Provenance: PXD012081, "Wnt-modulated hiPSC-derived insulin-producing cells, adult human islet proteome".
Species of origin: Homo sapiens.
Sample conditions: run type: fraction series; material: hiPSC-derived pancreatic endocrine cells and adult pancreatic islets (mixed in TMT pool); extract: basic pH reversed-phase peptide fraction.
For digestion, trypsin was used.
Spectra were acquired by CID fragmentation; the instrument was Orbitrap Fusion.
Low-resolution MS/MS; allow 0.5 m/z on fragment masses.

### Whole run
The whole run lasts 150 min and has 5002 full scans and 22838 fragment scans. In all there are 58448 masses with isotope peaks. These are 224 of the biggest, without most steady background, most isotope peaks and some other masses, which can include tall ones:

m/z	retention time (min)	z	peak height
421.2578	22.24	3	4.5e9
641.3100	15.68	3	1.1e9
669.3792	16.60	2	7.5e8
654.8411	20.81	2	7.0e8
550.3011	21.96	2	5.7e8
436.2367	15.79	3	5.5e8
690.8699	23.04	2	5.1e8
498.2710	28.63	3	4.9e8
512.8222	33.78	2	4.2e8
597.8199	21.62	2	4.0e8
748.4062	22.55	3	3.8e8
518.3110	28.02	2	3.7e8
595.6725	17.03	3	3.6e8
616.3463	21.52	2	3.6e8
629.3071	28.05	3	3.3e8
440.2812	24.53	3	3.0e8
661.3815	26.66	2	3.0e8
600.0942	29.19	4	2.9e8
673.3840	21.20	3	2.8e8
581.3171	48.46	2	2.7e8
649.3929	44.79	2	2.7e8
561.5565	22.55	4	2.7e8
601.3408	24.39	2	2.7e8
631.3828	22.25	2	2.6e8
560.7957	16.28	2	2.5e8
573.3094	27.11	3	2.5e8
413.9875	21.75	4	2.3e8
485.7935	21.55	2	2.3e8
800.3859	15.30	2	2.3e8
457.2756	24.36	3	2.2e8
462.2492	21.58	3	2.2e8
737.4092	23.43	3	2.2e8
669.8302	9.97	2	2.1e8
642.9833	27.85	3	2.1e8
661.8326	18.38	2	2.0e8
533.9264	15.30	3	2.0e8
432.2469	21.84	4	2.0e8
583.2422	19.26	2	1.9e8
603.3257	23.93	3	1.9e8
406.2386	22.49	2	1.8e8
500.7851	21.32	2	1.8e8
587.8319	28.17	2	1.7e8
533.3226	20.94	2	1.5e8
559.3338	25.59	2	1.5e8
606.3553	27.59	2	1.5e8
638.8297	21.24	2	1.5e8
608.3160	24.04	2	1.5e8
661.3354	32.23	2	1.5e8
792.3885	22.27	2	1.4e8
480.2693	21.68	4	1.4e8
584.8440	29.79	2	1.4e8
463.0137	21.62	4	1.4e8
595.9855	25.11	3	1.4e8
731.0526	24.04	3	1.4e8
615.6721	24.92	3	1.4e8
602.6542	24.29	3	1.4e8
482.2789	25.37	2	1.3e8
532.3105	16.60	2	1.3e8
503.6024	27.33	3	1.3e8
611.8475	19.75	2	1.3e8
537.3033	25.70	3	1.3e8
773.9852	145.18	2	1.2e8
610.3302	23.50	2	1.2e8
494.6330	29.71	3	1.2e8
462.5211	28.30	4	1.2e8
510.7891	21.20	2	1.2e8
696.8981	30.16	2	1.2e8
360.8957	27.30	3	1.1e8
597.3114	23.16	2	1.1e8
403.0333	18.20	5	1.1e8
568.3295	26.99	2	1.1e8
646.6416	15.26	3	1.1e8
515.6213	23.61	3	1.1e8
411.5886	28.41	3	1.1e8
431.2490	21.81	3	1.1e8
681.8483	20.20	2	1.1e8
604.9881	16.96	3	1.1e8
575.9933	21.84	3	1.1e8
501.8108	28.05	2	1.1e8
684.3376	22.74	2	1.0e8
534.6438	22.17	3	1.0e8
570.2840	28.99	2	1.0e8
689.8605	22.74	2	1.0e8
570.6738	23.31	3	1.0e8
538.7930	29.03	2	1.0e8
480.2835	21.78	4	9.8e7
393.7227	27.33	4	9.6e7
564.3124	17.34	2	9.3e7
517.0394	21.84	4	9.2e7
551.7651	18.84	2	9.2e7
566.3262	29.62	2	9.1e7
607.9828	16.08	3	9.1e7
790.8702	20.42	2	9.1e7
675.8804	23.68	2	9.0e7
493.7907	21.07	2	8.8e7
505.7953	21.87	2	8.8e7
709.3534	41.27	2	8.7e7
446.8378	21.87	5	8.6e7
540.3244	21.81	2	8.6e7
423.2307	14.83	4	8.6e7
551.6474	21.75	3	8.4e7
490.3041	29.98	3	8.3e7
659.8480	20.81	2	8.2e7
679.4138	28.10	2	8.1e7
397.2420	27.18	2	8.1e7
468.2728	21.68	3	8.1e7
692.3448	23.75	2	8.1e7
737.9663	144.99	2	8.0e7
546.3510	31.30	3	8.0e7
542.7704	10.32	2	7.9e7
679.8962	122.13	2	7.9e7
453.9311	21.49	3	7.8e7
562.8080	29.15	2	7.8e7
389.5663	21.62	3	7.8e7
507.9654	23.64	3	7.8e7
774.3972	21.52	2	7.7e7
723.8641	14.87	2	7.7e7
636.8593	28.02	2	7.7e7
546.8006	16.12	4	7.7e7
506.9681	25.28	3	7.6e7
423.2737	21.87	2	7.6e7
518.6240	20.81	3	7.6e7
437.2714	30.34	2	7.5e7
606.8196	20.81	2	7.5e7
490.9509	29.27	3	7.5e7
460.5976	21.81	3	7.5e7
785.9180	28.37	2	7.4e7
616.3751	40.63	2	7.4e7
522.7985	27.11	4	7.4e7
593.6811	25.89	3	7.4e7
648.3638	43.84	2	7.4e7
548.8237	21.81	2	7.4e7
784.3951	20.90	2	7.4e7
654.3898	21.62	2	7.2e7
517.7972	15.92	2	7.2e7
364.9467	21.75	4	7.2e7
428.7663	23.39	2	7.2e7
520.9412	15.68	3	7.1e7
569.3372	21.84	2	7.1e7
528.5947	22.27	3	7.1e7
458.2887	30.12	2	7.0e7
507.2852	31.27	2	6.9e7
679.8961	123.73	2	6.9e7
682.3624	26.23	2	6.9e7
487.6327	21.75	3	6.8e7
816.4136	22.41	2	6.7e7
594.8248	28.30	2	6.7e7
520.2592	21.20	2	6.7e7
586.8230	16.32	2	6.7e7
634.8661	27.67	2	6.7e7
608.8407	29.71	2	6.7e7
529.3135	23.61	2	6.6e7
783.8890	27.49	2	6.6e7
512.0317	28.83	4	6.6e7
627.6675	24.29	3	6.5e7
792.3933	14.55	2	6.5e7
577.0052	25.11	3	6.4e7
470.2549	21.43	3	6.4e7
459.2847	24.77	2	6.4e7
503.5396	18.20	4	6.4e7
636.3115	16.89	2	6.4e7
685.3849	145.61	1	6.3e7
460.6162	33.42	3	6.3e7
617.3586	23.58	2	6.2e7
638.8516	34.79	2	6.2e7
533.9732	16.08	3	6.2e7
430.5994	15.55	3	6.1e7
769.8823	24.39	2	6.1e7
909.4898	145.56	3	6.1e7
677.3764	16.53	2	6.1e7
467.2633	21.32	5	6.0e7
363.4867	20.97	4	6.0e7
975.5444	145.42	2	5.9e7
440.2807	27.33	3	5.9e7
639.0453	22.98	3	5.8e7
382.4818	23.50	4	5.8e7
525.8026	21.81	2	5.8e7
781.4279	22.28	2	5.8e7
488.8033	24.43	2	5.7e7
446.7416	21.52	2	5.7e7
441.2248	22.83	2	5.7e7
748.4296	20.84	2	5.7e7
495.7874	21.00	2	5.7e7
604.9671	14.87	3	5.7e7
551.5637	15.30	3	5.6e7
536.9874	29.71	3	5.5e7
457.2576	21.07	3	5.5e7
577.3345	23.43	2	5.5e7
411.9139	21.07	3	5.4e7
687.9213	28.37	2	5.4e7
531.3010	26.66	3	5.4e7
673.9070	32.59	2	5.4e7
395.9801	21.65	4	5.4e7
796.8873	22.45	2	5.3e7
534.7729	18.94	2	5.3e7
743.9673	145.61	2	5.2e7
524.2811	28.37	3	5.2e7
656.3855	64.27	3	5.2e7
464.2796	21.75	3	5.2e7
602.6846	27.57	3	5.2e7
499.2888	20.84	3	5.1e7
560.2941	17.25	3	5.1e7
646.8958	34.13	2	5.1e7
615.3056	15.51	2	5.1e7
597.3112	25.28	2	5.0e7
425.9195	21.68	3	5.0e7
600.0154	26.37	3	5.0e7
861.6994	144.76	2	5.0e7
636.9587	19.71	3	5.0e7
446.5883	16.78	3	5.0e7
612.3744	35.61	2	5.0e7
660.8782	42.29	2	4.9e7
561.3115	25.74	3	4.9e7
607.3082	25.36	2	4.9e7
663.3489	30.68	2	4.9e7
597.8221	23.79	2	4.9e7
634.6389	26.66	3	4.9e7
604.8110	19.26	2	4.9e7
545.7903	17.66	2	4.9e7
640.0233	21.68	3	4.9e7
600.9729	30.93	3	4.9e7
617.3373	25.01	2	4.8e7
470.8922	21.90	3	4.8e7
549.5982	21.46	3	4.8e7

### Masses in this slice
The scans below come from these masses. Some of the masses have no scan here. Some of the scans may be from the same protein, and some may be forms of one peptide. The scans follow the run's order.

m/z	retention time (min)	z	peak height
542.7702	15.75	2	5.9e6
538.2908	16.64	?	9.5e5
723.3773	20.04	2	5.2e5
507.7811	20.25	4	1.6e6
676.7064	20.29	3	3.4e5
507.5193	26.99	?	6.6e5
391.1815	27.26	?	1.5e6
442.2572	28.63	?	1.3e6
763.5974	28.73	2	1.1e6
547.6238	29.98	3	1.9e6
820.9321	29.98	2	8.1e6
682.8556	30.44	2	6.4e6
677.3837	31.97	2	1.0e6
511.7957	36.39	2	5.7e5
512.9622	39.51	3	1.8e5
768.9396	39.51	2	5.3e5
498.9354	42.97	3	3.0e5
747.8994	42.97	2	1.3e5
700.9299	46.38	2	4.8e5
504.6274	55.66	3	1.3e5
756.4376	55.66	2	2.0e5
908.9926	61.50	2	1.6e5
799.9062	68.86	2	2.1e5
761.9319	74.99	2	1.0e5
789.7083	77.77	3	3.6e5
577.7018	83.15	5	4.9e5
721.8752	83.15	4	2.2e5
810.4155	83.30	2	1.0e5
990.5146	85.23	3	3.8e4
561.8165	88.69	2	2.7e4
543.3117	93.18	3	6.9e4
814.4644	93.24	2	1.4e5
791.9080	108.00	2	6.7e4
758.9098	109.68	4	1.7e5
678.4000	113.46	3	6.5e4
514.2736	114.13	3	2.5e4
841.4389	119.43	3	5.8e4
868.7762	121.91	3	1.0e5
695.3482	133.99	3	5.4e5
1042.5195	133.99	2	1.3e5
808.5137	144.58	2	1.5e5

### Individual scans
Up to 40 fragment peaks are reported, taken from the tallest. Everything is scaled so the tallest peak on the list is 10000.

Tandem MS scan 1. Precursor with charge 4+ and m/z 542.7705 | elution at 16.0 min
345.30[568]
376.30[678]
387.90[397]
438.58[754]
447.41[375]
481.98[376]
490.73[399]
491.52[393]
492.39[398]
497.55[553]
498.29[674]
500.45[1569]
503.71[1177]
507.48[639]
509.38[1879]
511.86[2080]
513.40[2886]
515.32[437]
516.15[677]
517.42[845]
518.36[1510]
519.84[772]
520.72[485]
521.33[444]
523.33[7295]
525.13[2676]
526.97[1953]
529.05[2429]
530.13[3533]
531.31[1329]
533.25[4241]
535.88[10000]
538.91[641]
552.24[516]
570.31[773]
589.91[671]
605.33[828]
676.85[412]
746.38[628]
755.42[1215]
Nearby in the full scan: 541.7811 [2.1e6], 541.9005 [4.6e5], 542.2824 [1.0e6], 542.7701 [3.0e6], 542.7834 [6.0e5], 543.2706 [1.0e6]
Ions assigned: no assignments
Possible peptides: unknown

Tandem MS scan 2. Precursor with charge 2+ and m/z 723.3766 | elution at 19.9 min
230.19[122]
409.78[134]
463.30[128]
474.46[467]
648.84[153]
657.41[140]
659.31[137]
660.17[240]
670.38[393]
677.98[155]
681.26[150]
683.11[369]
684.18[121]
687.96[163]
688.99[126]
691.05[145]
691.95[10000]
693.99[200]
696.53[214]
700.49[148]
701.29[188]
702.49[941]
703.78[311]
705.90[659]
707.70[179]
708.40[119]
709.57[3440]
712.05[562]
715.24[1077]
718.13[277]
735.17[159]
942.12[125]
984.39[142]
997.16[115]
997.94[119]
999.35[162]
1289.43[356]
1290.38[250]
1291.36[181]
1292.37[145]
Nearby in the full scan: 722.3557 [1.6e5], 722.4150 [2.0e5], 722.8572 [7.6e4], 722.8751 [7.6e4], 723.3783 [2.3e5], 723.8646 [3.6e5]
Ions assigned: 715.24 precursor-NH3++
Possible peptides:
- [TMT6plex]-SSTGC[Carbamidomethyl]FSNK[TMT6plex], possible, 60%

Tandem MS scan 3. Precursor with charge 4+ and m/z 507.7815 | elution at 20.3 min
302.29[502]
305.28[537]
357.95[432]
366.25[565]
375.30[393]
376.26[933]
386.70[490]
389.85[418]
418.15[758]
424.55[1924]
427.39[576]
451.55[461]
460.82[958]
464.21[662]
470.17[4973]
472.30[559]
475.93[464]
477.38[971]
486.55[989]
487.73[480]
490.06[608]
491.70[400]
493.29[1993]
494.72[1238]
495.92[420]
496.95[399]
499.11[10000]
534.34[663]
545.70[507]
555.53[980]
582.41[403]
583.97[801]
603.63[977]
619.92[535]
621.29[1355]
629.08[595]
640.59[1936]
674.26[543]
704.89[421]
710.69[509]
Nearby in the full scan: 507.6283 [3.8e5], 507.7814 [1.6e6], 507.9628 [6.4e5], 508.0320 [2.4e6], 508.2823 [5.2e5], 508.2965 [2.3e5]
Ions assigned: 376.26 y1 +K[TMT6plex], 477.38 y2 +T, 534.34 y3 +G, 621.29 y4 +S, 472.30 b2 +[TMT6plex]-QN, 555.53 b7++, 583.97 b8++ +G, 640.59 b9++ +L, 470.17 b10+++ +Q, 499.11 b11+++ +S
Possible peptides:
- [TMT6plex]-QNHYTVHGLQSGTK[TMT6plex], confident, 99%

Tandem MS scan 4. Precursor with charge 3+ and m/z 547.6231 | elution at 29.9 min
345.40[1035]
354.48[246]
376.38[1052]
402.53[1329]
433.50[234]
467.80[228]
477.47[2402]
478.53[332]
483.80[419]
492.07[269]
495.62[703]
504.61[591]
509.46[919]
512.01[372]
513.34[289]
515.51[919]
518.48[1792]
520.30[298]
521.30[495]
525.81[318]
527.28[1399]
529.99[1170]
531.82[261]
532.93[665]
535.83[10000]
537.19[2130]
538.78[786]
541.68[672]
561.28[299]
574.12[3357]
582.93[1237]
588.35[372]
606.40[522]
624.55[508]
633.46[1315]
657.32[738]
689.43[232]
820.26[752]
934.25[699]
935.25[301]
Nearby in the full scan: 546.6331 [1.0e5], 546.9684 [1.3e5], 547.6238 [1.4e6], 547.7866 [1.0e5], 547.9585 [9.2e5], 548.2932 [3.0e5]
Ions assigned: 376.38 y1 +K[TMT6plex], 477.47 y2 +T, 606.40 y3 +E, 354.48 y4++ +T, 657.32 b3 +[TMT6plex]-TYY, 467.80 b5++ +YN, 518.48 b6++ +T, 582.93 b7++ +E, 633.46 b8++ +T, 588.35 y3-H2O, 345.40 y4-H2O++, 509.46 b6-H2O++, 574.12 y7++ or b7-H2O++, 478.53 y2 M+1
Possible peptides:
- [TMT6plex]-TYYYNTETK[TMT6plex], confident, 99%

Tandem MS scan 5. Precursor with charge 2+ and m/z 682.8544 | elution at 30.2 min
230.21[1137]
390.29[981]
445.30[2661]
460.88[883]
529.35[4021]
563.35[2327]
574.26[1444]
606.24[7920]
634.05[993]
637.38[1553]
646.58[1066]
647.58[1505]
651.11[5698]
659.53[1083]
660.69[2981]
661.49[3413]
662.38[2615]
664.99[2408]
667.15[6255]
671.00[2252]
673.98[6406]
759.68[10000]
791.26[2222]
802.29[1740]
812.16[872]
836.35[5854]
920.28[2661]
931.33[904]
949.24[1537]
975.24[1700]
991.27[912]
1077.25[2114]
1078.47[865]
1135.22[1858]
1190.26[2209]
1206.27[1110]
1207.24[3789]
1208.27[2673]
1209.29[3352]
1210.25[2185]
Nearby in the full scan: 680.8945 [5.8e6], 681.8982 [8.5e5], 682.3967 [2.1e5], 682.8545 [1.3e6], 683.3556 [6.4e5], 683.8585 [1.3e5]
Ions assigned: 445.30 y5, 574.26 y6 +E, 802.29 y8 +VE, 931.33 y9 +E, 563.35 b3 +[TMT6plex]-GFE, 791.26 b5 +VE, 920.28 b6 +E, 991.27 b7 +A, 1190.26 b10 +GAA, 673.98 precursor-H2O++
Possible peptides:
- [TMT6plex]-GFEVEEAGAAR, confident, 99%

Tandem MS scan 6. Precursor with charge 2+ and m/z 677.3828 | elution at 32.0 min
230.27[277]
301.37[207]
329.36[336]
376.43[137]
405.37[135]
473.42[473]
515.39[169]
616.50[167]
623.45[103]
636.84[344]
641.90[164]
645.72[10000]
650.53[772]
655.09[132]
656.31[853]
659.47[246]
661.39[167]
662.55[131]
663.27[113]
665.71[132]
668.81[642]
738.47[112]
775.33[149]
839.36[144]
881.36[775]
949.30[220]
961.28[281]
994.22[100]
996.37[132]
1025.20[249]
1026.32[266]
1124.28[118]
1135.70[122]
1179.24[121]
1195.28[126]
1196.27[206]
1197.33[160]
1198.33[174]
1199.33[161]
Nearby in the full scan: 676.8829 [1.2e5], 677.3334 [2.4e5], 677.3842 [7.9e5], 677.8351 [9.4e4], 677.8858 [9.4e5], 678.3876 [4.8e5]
Ions assigned: 329.36 b1 +[TMT6plex]-V, 301.37 a1
Possible peptides:
- [TMT6plex]-VWTSQM[Oxidation]K[TMT6plex], probable, 90%

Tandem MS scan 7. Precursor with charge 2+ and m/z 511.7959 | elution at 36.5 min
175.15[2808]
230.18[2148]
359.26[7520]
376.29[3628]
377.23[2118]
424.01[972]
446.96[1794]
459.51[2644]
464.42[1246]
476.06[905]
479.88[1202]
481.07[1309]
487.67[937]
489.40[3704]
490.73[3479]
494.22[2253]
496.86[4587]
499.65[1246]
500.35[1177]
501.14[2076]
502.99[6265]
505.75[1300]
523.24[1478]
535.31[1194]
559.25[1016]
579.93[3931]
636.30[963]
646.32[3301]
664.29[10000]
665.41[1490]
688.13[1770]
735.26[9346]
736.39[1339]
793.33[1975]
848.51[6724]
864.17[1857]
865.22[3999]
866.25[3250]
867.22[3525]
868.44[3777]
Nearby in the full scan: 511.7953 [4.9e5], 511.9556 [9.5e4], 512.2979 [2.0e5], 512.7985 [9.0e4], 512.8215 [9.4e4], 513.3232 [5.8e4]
Ions assigned: 175.15 y1 +R, 359.26 y3 +AL, 559.25 y5 +AE, 646.32 y6 +S, 377.23 b1 +[TMT6plex]-F, 535.31 b3 +SA, 664.29 b4 +E, 735.26 b5 +A, 848.51 b6 +L, 636.30 a4, 502.99 precursor-H2O++, 665.41 b4 M+1, 736.39 b5 M+1
Possible peptides:
- [TMT6plex]-FSAEALR, confident, 99%

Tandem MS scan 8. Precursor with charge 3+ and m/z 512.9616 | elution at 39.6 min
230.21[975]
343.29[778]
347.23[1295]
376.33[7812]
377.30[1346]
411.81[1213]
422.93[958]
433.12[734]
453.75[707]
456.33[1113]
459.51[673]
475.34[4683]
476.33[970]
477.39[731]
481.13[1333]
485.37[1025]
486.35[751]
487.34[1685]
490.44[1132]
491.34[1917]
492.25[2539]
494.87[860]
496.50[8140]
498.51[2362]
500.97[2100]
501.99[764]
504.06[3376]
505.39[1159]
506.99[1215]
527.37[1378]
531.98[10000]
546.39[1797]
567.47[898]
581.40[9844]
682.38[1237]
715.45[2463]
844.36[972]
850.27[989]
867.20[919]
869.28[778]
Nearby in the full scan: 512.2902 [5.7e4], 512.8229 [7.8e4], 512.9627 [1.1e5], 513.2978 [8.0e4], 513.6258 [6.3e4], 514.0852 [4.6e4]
Ions assigned: 376.33 y1 +K[TMT6plex], 475.34 y2 +V, 546.39 y3 +A, 347.23 y4++ +M[Oxidation], 411.81 y5++ +E, 567.47 y8++ +TPI, 505.39 b3 +[TMT6plex]-SST, 715.45 b5 +PI, 844.36 b6 +E, 422.93 b6++, 496.50 b7++ +M[Oxidation], 531.98 b8++ +A, 581.40 b9++ +V, 459.51 y6-H2O++, 487.34 b3-H2O or b7-H2O++, 506.99 precursor-H2O+++, 377.30 y1 M+1, 476.33 y2 M+1
Possible peptides:
- [TMT6plex]-SSTPIEM[Oxidation]AVK[TMT6plex], confident, 99%

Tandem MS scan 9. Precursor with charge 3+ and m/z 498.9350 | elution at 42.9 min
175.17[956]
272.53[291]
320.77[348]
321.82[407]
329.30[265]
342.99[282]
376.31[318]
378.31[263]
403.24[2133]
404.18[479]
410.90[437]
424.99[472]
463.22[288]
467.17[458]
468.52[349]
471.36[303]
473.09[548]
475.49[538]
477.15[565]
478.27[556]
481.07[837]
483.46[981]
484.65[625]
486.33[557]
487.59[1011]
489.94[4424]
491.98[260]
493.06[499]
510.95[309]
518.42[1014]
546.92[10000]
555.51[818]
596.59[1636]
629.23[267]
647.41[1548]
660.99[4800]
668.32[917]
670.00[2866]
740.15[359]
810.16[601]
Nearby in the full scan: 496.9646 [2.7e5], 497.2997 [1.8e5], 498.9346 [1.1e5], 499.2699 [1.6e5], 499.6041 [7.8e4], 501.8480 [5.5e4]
Ions assigned: 175.17 y1 +R, 403.24 y3 +VE, 518.42 y4 +D, 647.41 y5 +E, 555.51 y8++ +WIY, 424.99 b4++, 546.92 b6++ +ED, 596.59 b7++ +V, 660.99 b8++ +E, 668.32 b3-NH3, 404.18 y3 M+1
Possible peptides:
- [TMT6plex]-RWIYEDVER, confident, 99%

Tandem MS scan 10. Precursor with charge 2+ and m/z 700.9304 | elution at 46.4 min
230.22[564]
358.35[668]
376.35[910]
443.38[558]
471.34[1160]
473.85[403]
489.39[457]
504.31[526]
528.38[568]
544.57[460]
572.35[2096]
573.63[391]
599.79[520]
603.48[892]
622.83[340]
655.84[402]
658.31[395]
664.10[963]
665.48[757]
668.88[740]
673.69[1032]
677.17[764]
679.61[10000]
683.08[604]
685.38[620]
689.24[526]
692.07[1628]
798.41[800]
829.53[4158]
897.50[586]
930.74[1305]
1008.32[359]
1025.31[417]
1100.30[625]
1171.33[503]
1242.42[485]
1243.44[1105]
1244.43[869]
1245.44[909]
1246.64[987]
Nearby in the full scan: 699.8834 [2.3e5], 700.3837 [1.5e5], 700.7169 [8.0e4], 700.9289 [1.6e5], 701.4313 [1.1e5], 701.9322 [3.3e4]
Ions assigned: 376.35 y1 +K[TMT6plex], 504.31 y2 +Q, 603.48 y3 +V, 829.53 y5 +PE, 930.74 y6 +T, 471.34 b3 +[TMT6plex]-AGL, 572.35 b4 +T, 798.41 b6 +PE, 897.50 b7 +V, 443.38 a3, 692.07 precursor-H2O++
Possible peptides:
- [TMT6plex]-AGLTPEVQK[TMT6plex], confident, 99%

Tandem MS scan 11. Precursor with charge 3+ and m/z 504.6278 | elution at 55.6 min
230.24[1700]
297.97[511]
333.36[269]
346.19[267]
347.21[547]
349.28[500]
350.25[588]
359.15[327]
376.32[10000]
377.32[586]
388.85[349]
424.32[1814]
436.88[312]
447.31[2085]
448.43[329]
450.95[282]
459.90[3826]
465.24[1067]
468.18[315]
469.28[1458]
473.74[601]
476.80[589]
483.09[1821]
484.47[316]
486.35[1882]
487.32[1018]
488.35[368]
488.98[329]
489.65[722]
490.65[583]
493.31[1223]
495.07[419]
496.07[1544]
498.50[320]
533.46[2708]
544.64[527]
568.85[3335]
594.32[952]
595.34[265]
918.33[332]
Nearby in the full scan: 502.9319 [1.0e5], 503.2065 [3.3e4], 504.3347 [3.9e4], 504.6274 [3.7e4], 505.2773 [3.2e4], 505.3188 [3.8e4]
Ions assigned: 376.32 y1 +K[TMT6plex], 447.31 y2 +A, 594.32 y3 +F, 333.36 y4++ +A, 388.85 b5++, 424.32 b6++ +A, 918.33 b7 +A, 459.90 b7++, 533.46 b8++ +F, 568.85 b9++ +A, 377.32 y1 M+1, 448.43 y2 M+1, 595.34 y3 M+1
Possible peptides:
- [TMT6plex]-VQM[Oxidation]TAAAFAK[TMT6plex], probable, 90%

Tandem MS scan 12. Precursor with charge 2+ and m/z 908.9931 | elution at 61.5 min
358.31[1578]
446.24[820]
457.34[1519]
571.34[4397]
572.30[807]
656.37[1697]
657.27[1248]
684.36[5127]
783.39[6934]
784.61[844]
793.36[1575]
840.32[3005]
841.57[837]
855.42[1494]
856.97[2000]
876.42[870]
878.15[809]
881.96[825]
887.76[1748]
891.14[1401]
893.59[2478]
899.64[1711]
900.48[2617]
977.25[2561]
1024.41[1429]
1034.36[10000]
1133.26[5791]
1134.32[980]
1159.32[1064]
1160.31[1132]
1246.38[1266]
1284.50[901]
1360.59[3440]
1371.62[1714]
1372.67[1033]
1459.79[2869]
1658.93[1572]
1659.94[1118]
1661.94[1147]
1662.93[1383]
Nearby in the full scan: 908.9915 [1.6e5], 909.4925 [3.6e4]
Ions assigned: 446.24 y4, 793.36 y7 +PYS, 977.25 y9 +PS, 1034.36 y10 +G, 1133.26 y11 +V, 1246.38 y12 +I, 1360.59 y13 +N, 1459.79 y14 +V, 358.31 b1 +[TMT6plex]-Q, 457.34 b2 +V, 571.34 b3 +N, 684.36 b4 +I, 783.39 b5 +V, 840.32 b6 +G, 1024.41 b8 +PS, 1284.50 b10 +PY, 1371.62 b11 +S, 656.37 a4, 572.30 b3 M+1, 1134.32 y11 M+1, 1372.67 b11 M+1
Possible peptides:
- [TMT6plex]-QVNIVGPSPYSPSSR, confident, 99%

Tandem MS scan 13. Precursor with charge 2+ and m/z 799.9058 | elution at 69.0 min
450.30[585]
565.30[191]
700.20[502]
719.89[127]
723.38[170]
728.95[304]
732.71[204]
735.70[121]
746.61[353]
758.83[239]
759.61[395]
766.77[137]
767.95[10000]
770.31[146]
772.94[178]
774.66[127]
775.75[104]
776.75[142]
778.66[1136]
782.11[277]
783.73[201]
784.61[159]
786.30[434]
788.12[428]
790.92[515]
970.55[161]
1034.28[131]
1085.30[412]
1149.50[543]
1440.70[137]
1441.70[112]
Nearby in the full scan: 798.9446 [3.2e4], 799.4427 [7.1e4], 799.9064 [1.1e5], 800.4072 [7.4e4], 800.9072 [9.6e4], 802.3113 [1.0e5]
Ions assigned: 450.30 y3 +FQR, 565.30 y4 +D, 1149.50 b8, 790.92 precursor-H2O++
Possible peptides:
- [TMT6plex]-NM[Oxidation]SLTLEDFQR, possible, 60%
- [TMT6plex]-YGFNEGHSFRR, unlikely, 5%
More than one peptide fits the precursor and some of the fragments.

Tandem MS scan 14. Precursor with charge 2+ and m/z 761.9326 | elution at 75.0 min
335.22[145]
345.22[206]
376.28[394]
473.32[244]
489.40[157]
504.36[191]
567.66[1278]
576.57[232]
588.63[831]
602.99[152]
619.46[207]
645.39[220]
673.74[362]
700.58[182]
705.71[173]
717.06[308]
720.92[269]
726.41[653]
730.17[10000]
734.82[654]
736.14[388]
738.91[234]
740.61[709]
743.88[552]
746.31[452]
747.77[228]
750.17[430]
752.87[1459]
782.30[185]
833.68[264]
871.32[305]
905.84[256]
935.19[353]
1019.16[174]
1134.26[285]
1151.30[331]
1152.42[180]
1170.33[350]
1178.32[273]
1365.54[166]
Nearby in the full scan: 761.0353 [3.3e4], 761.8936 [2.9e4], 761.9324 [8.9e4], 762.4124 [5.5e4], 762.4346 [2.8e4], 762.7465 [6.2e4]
Ions assigned: 376.28 y1 +K[TMT6plex], 489.40 y2 +L, 588.63 y3 +V, 345.22 b1 +[TMT6plex]-D, 473.32 b2 +Q, 645.39 a4, 752.87 precursor-H2O++
Possible peptides:
- [TMT6plex]-DQSIM[Oxidation]DVLK[TMT6plex], probable, 90%

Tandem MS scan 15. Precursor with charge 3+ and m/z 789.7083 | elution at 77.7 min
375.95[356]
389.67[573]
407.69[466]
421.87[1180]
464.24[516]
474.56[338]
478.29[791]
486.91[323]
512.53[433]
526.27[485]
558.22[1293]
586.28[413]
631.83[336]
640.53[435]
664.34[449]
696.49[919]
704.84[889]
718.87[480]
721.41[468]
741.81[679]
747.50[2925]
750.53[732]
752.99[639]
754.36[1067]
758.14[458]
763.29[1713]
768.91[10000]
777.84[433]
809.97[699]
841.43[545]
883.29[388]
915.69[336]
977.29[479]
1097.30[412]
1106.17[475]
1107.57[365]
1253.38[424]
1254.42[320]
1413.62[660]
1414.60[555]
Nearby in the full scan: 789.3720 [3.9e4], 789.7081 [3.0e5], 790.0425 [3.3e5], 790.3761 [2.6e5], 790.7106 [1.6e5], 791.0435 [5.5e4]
Ions assigned: 750.53 y6, 977.29 y8 +NL, 1413.62 y11 +C[Carbamidomethyl]FE, 841.43 b5, 558.22 b7++ +LC[Carbamidomethyl], 752.99 b10++ +FEN, 586.28 y5-NH3, 1414.60 y11 M+1
Possible peptides:
- [TMT6plex]-QQAM[Oxidation]HLC[Carbamidomethyl]FENLM[Oxidation]EGIER, confident, 99%

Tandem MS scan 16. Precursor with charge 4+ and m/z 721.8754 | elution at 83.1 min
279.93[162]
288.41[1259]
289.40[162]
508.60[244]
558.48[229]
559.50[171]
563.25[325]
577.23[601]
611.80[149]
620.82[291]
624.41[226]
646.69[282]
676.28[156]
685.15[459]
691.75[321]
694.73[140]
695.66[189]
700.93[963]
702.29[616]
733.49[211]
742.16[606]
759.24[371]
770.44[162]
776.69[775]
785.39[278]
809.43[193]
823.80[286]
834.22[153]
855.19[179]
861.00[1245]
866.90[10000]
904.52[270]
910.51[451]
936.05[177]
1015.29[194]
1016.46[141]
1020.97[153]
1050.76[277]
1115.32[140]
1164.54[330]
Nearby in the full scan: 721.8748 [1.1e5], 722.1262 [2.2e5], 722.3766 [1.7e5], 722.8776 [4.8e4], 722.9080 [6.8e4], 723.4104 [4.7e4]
Ions assigned: 288.41 y2 +LR, 785.39 y7, 702.29 y10++ +PK[TMT6plex]Y, 759.24 y11++ +N, 823.80 y12++ +E, 1164.54 y17++, 776.69 y17+++, 558.48 b3 +[TMT6plex]-RGD, 508.60 b6++ +FFY, 685.15 b9++ +HSE, 742.16 b10++ +N, 1050.76 b13++ +PK[TMT6plex]Y, 700.93 b13+++, 866.90 y13++ or b18+++
Possible peptides:
- [TMT6plex]-RGDFFYHSENPK[TMT6plex]YPEVGDLR, confident, 99%

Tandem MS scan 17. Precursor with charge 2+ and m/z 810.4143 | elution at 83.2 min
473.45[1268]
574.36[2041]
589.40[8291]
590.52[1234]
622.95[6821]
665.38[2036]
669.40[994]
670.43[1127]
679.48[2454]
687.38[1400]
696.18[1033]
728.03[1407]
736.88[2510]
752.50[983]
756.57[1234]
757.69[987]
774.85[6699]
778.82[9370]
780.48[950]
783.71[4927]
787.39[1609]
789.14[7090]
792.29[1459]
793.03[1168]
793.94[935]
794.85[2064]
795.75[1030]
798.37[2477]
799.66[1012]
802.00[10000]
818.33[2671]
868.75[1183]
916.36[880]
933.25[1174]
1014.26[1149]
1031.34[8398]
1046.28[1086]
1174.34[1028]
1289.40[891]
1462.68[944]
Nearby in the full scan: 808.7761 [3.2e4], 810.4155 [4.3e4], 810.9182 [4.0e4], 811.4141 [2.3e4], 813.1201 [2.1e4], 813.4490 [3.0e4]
Ions assigned: 589.40 y5, 818.33 y7 +ND, 933.25 y8 +D, 1046.28 y9 +I, 1289.40 y11 +NE, 574.36 b3 +[TMT6plex]-TNE, 687.38 b4 +I, 916.36 b6 +DN, 1031.34 b7 +D, 622.95 b9++ +GR, 679.48 b10++ +I, 728.03 b11++ +P, 669.40 b4-H2O, 1014.26 b7-NH3, 590.52 y5 M+1
Possible peptides:
- [TMT6plex]-TNEIDNDGRIPF, confident, 99%

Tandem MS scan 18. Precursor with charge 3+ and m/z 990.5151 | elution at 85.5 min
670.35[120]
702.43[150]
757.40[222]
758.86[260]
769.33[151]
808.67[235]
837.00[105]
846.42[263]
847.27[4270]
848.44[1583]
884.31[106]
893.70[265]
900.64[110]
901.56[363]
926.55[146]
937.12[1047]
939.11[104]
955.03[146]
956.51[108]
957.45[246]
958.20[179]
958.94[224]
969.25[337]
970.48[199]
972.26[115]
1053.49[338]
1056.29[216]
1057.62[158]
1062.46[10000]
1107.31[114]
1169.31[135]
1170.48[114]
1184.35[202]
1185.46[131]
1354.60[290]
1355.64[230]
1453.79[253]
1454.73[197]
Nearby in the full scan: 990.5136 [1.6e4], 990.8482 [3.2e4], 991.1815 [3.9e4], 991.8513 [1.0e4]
Ions assigned: 757.40 y7, 969.25 y9 +PD, 1056.29 y10 +S, 1184.35 y11 +Q, 1354.60 y13 +GI, 1453.79 y14 +V, 1062.46 y20++, 847.27 b7, 758.86 b13++, 808.67 b14++ +V, 893.70 b16++ +GI, 957.45 b17++ +Q, 848.44 b7 M+1, 1185.46 y11 M+1, 1355.64 y13 M+1, 1454.73 y14 M+1
Possible peptides:
- [TMT6plex]-DSTGAADPPQPHIVGIQSPDQQAALAR, probable, 90%

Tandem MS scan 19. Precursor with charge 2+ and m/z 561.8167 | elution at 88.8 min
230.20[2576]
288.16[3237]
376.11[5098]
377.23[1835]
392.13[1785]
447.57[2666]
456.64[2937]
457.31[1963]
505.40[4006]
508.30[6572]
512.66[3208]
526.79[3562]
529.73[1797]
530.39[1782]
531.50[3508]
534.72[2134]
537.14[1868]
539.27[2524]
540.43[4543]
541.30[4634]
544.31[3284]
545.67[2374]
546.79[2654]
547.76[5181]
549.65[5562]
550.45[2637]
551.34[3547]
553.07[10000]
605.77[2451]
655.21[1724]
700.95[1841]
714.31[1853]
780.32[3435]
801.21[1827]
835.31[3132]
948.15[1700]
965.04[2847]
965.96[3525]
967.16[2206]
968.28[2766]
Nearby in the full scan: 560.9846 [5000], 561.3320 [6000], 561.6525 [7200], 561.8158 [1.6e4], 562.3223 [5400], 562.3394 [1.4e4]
Ions assigned: 780.32 y6, 457.31 b2 +[TMT6plex]-IN, 714.31 b4 +WA, 801.21 b5 +S, 392.13 y3-NH3, 553.07 precursor-H2O++
Possible peptides:
- [TMT6plex]-INWASFR, probable, 90%

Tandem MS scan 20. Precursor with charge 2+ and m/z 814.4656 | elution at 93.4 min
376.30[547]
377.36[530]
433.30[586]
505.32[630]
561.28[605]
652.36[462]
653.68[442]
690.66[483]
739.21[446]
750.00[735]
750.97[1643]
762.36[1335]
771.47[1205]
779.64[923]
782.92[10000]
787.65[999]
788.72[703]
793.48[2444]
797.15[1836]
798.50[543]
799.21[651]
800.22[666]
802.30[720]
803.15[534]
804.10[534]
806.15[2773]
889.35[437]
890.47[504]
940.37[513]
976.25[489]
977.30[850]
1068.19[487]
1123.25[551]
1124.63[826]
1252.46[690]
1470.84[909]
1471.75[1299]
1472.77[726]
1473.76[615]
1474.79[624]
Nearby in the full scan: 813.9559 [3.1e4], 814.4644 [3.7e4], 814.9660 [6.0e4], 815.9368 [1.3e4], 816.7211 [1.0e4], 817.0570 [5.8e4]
Ions assigned: 376.30 y1 +K[TMT6plex], 433.30 y2 +G, 561.28 y3 +Q, 802.30 y5 +LQ, 889.35 y6 +S, 505.32 b2 +[TMT6plex]-FQ, 652.36 b3 +F, 739.21 b4 +S, 1252.46 b9, 798.50 a5
Possible peptides:
- [TMT6plex]-FQFSSLQQGK[TMT6plex], confident, 99%

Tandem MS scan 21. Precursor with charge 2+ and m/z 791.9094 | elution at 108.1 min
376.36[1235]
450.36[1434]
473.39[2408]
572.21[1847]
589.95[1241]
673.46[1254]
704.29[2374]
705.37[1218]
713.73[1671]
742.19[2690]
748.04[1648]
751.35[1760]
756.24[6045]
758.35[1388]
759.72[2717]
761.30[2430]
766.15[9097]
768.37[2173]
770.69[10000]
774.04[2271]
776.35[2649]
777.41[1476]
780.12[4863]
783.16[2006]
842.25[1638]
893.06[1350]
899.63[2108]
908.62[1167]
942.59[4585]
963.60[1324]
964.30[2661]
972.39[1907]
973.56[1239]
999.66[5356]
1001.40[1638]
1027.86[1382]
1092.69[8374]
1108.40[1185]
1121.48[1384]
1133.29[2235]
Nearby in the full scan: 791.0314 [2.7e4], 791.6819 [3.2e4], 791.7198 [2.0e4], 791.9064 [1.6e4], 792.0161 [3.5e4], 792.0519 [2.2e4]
Ions assigned: 450.36 y3 +FQR, 908.62 y7, 1108.40 y9 +SL, 776.35 b5, 758.35 b5-H2O, 783.16 precursor-H2O++, 777.41 b5 M+1
Possible peptides:
- [TMT6plex]-NMSLTLEDFQR, probable, 90%

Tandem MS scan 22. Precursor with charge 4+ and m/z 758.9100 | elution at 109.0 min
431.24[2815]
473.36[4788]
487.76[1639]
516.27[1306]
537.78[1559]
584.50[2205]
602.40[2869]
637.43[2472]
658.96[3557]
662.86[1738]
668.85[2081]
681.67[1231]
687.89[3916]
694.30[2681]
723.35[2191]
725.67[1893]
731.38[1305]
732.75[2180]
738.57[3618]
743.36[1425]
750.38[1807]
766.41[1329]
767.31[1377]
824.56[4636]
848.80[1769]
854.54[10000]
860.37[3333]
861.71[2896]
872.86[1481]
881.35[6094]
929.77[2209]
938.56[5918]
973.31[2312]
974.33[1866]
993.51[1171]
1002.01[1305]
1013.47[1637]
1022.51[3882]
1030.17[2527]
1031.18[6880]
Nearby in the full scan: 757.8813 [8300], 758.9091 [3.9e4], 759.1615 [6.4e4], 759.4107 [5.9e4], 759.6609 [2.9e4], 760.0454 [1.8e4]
Ions assigned: 473.36 y2 +PK[TMT6plex], 766.41 y9++, 881.35 y11++ +ND, 1002.01 y13++ +QN, 584.50 b3 +[TMT6plex]-QLL, 731.38 b4 +M[Oxidation], 860.37 b5 +E, 973.31 b6 +L, 694.30 b10++, 1013.47 b7-NH3
Possible peptides:
- [TMT6plex]-QLLM[Oxidation]ELGQNNDSEIEENK[TMT6plex]PK[TMT6plex], confident, 99%

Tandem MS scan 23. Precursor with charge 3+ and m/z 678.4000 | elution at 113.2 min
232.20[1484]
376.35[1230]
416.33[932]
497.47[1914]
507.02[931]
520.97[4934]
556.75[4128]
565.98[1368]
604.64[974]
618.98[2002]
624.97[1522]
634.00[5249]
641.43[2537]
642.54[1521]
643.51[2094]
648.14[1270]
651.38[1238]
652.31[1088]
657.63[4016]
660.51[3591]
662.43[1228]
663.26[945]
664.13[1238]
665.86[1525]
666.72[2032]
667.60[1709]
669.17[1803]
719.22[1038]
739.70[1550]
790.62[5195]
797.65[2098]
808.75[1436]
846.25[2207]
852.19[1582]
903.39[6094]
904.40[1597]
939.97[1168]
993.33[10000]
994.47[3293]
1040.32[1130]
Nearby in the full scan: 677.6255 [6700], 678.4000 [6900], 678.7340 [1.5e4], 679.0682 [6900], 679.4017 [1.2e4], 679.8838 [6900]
Ions assigned: 797.65 y7, 497.47 y9++ +PV, 565.98 y10++ +H, 662.43 b4, 790.62 b6 +GA, 520.97 b8++ +IH, 618.98 b10++ +PV, 739.70 b12++ +IQ, 666.72 b11-H2O++
Possible peptides:
- [TMT6plex]-GYIVGAIHPVIQPVGQR, probable, 90%

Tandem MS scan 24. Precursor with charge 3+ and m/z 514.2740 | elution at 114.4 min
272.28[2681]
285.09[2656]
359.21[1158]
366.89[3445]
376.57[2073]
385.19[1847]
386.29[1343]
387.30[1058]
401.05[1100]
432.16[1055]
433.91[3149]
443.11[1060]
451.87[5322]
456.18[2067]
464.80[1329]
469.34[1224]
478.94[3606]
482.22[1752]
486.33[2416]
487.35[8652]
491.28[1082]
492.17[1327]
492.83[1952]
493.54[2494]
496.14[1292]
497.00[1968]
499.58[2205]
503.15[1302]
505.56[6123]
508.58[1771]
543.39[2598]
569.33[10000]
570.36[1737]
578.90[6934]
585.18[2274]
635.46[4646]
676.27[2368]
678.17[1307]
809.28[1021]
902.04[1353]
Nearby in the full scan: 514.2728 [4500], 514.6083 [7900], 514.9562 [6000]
Ions assigned: 272.28 y2 +PR, 385.19 y3 +L, 456.18 y4 +A, 585.18 y5 +E, 366.89 y6++ +M[Oxidation], 432.16 y7++ +M, 678.17 b4, 809.28 b5 +M, 478.94 b6++ +M[Oxidation], 543.39 b7++ +E, 578.90 b8++ +A, 635.46 b9++ +L, 487.35 a3, 508.58 precursor-H2O+++
Possible peptides:
- [TMT6plex]-ALTYMM[Oxidation]EALPR, probable, 95%

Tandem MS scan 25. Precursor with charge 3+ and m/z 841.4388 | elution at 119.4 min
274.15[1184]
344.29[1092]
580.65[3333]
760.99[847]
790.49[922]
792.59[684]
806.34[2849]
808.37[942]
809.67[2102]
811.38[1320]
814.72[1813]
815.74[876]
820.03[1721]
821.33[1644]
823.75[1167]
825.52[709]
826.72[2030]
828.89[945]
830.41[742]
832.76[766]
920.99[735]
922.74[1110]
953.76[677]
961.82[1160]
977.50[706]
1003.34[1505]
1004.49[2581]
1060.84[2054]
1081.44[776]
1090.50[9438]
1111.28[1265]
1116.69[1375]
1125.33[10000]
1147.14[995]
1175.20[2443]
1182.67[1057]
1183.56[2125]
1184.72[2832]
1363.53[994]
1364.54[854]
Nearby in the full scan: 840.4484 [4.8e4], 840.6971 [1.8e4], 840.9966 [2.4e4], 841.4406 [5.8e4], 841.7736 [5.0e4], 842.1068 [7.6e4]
Ions assigned: 274.15 y2 +VR, 792.59 y6, 1003.34 y8 +PN, 790.49 y13++, 920.99 y15++ +TC[Carbamidomethyl], 977.50 y16++ +I, 1090.50 y18++ +PQ, 344.29 b1 +[TMT6plex]-N, 1363.53 b10, 922.74 b14++, 1004.49 b15++ +Y, 1060.84 b16++ +L, 1125.33 b17++ +E, 580.65 y9++ or y14+++, 1364.54 b10 M+1
Possible peptides:
- [TMT6plex]-NPQITC[Carbamidomethyl]TGFDRPNLYLEVR, confident, 99%

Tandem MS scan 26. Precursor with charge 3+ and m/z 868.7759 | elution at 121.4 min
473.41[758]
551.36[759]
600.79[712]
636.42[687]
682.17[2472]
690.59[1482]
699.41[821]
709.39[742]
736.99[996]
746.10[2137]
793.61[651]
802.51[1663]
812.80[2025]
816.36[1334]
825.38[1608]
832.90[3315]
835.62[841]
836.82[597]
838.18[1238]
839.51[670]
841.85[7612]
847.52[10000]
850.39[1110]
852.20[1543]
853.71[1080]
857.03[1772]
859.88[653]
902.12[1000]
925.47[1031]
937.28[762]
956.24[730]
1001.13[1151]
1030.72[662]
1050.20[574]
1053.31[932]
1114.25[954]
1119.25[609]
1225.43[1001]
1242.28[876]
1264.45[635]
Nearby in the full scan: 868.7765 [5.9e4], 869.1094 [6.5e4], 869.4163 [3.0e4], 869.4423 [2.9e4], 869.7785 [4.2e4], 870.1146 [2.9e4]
Ions assigned: 902.12 y6, 1001.13 y7 +V, 1114.25 y8 +I, 1242.28 y9 +Q, 690.59 y10++ +H, 699.41 b5, 925.47 b7 +LL, 1053.31 b8 +Q, 1225.43 b10 +GN[Deamidated], 746.10 b12++ +HQ, 802.51 b13++ +I, 852.20 b14++ +V
Possible peptides:
- [TMT6plex]-LGEVALLQGN[Deamidated]HQIVEM[Oxidation]C[Carbamidomethyl]YQR, likely, 80%
- [TMT6plex]-LGEVALLQ[Deamidated]GNHQIVEM[Oxidation]C[Carbamidomethyl]YQR, unlikely, 5%
Localization is not certain.

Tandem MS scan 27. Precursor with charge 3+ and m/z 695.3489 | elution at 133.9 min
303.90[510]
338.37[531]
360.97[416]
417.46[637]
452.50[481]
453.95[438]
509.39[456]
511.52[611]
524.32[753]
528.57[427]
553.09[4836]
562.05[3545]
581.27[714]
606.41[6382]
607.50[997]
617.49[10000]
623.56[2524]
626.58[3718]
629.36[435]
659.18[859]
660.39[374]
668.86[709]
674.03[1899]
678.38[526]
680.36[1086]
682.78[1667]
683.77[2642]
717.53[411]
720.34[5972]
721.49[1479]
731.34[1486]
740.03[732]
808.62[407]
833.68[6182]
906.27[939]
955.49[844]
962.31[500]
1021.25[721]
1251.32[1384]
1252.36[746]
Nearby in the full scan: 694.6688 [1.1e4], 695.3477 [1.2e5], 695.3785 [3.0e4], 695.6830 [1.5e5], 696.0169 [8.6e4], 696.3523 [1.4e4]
Ions assigned: 338.37 y2 +YR, 509.39 y4 +GN, 606.41 y5 +P, 303.90 y5++, 720.34 y6 +N, 360.97 y6++, 833.68 y7 +I, 417.46 y7++, 962.31 y8 +E, 731.34 y13++, 524.32 b2 +[TMT6plex]-FF, 623.56 b3 +V, 680.36 b4 +G, 906.27 b6 +PE, 562.05 b8++ +DT, 1251.32 b9 +E, 626.58 b9++, 682.78 b10++ +I, 740.03 b11++ +N, 955.49 b15++, 553.09 b8-H2O++, 617.49 b9-H2O++, 674.03 b10-H2O++, 607.50 y5 M+1, 721.49 y6 M+1, 1252.36 b9 M+1
Possible peptides:
- [TMT6plex]-FFVGPEDTEINPGNYR, confident, 99%

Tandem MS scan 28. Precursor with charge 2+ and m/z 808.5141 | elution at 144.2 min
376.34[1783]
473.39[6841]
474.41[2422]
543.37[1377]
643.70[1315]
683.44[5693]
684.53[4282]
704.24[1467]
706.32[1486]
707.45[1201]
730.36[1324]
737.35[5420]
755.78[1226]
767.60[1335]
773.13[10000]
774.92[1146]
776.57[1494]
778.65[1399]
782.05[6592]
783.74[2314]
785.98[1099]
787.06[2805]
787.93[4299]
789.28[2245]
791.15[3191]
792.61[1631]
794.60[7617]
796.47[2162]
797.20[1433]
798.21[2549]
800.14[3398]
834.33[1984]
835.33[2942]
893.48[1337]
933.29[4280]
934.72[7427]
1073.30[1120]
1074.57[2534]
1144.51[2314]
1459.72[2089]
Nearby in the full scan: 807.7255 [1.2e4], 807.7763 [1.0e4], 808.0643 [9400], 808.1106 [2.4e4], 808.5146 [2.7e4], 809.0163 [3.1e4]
Ions assigned: 376.34 y1 +K[TMT6plex], 473.39 y2 +P, 683.44 y4 +PL, 543.37 b3 +[TMT6plex]-VTI, 706.32 b4 +Y, 834.33 b5 +Q, 933.29 b6 +V, 893.48 y6-NH3, 474.41 y2 M+1
Possible peptides:
- [TMT6plex]-VTIYQVPLPK[TMT6plex], confident, 99%

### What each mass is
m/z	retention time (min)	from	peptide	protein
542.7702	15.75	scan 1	unknown	-
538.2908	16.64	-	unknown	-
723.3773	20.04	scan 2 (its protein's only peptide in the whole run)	[TMT6plex]-SSTGC[Carbamidomethyl]FSNK[TMT6plex] (uncertain)	PKP1, if the peptide is right (rests on one peptide)
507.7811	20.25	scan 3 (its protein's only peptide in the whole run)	[TMT6plex]-QNHYTVHGLQSGTK[TMT6plex]	MID1 (rests on one peptide)
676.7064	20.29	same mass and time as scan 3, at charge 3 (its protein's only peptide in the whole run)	[TMT6plex]-QNHYTVHGLQSGTK[TMT6plex]	MID1 (rests on one peptide)
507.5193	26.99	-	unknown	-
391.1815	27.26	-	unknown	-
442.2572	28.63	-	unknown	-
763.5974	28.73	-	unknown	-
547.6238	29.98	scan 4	[TMT6plex]-TYYYNTETK[TMT6plex]	PRPF40A
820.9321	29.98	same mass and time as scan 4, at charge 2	[TMT6plex]-TYYYNTETK[TMT6plex]	PRPF40A
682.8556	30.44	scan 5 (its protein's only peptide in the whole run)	[TMT6plex]-GFEVEEAGAAR	ADAMTS17 (rests on one peptide)
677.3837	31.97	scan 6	[TMT6plex]-VWTSQM[Oxidation]K[TMT6plex]	PFKFB4
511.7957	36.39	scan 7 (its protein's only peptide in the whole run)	[TMT6plex]-FSAEALR	ST6GAL1 (rests on one peptide)
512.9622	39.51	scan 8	[TMT6plex]-SSTPIEM[Oxidation]AVK[TMT6plex]	CTPS2
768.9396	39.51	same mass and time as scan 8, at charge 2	[TMT6plex]-SSTPIEM[Oxidation]AVK[TMT6plex]	CTPS2
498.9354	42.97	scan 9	[TMT6plex]-RWIYEDVER	CALU
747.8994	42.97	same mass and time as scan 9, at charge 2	[TMT6plex]-RWIYEDVER	CALU
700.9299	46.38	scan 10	[TMT6plex]-AGLTPEVQK[TMT6plex]	WRN
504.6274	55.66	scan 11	[TMT6plex]-VQM[Oxidation]TAAAFAK[TMT6plex]	PPIP5K2 (or a close relative)
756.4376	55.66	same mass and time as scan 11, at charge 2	[TMT6plex]-VQM[Oxidation]TAAAFAK[TMT6plex]	PPIP5K2 (or a close relative)
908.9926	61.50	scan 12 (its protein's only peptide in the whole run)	[TMT6plex]-QVNIVGPSPYSPSSR	SDK1 (rests on one peptide)
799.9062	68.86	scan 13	[TMT6plex]-NM[Oxidation]SLTLEDFQR (uncertain)	ANKRD50, if the peptide is right
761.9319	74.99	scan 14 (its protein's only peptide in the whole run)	[TMT6plex]-DQSIM[Oxidation]DVLK[TMT6plex]	UBR3 (rests on one peptide)
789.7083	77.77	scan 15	[TMT6plex]-QQAM[Oxidation]HLC[Carbamidomethyl]FENLM[Oxidation]EGIER	XPO7
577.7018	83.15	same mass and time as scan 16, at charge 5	[TMT6plex]-RGDFFYHSENPK[TMT6plex]YPEVGDLR	TMEM43
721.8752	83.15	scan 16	[TMT6plex]-RGDFFYHSENPK[TMT6plex]YPEVGDLR	TMEM43
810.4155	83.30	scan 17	[TMT6plex]-TNEIDNDGRIPF	ANKRD50
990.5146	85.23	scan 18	[TMT6plex]-DSTGAADPPQPHIVGIQSPDQQAALAR	ECSIT
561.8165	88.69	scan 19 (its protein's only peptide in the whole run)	[TMT6plex]-INWASFR	CCDC8 (rests on one peptide)
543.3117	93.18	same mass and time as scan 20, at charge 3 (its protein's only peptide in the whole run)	[TMT6plex]-FQFSSLQQGK[TMT6plex]	MFSD10 (rests on one peptide)
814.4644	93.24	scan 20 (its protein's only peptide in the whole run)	[TMT6plex]-FQFSSLQQGK[TMT6plex]	MFSD10 (rests on one peptide)
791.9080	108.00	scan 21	[TMT6plex]-NMSLTLEDFQR	ANKRD50
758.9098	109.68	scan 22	[TMT6plex]-QLLM[Oxidation]ELGQNNDSEIEENK[TMT6plex]PK[TMT6plex]	PPIP5K2
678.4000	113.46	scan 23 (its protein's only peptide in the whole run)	[TMT6plex]-GYIVGAIHPVIQPVGQR	RFTN2 (rests on one peptide)
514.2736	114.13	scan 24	[TMT6plex]-ALTYMM[Oxidation]EALPR	TRIP12
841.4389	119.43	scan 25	[TMT6plex]-NPQITC[Carbamidomethyl]TGFDRPNLYLEVR	WRN
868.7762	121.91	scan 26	[TMT6plex]-LGEVALLQGN[Deamidated]HQIVEM[Oxidation]C[Carbamidomethyl]YQR (site uncertain)	COPA
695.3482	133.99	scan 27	[TMT6plex]-FFVGPEDTEINPGNYR	PPIP5K2
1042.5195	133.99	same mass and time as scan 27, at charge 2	[TMT6plex]-FFVGPEDTEINPGNYR	PPIP5K2
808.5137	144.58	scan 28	[TMT6plex]-VTIYQVPLPK[TMT6plex]	ECSIT

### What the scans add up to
- Scans 10 and 25: 2 peptides of Bifunctional 3'-5' exonuclease/ATP-dependent helicase WRN (WRN, Q14191). These scans cover residues 722-740 and 1306-1314 of its 1432 residues.
- Scans 11, 22 and 27: 3 peptides of Inositol hexakisphosphate and diphosphoinositol-pentakisphosphate kinase 2 (PPIP5K2, O43314). These scans cover residues 7-22, 439-458 and 570-579 of its 1243 residues. 1 of the peptides could also come from a close relative.
- Scans 17 and 21: 2 peptides of Ankyrin repeat domain-containing protein 50 (ANKRD50, Q9ULJ7). These scans cover residues 377-387 and 873-884 of its 1429 residues. Scan 13 may belong here too.
- Scans 18 and 28: 2 peptides of Evolutionarily conserved signaling intermediate in Toll pathway, mitochondrial (ECSIT, Q9BQ95). These scans cover residues 242-278 of its 431 residues.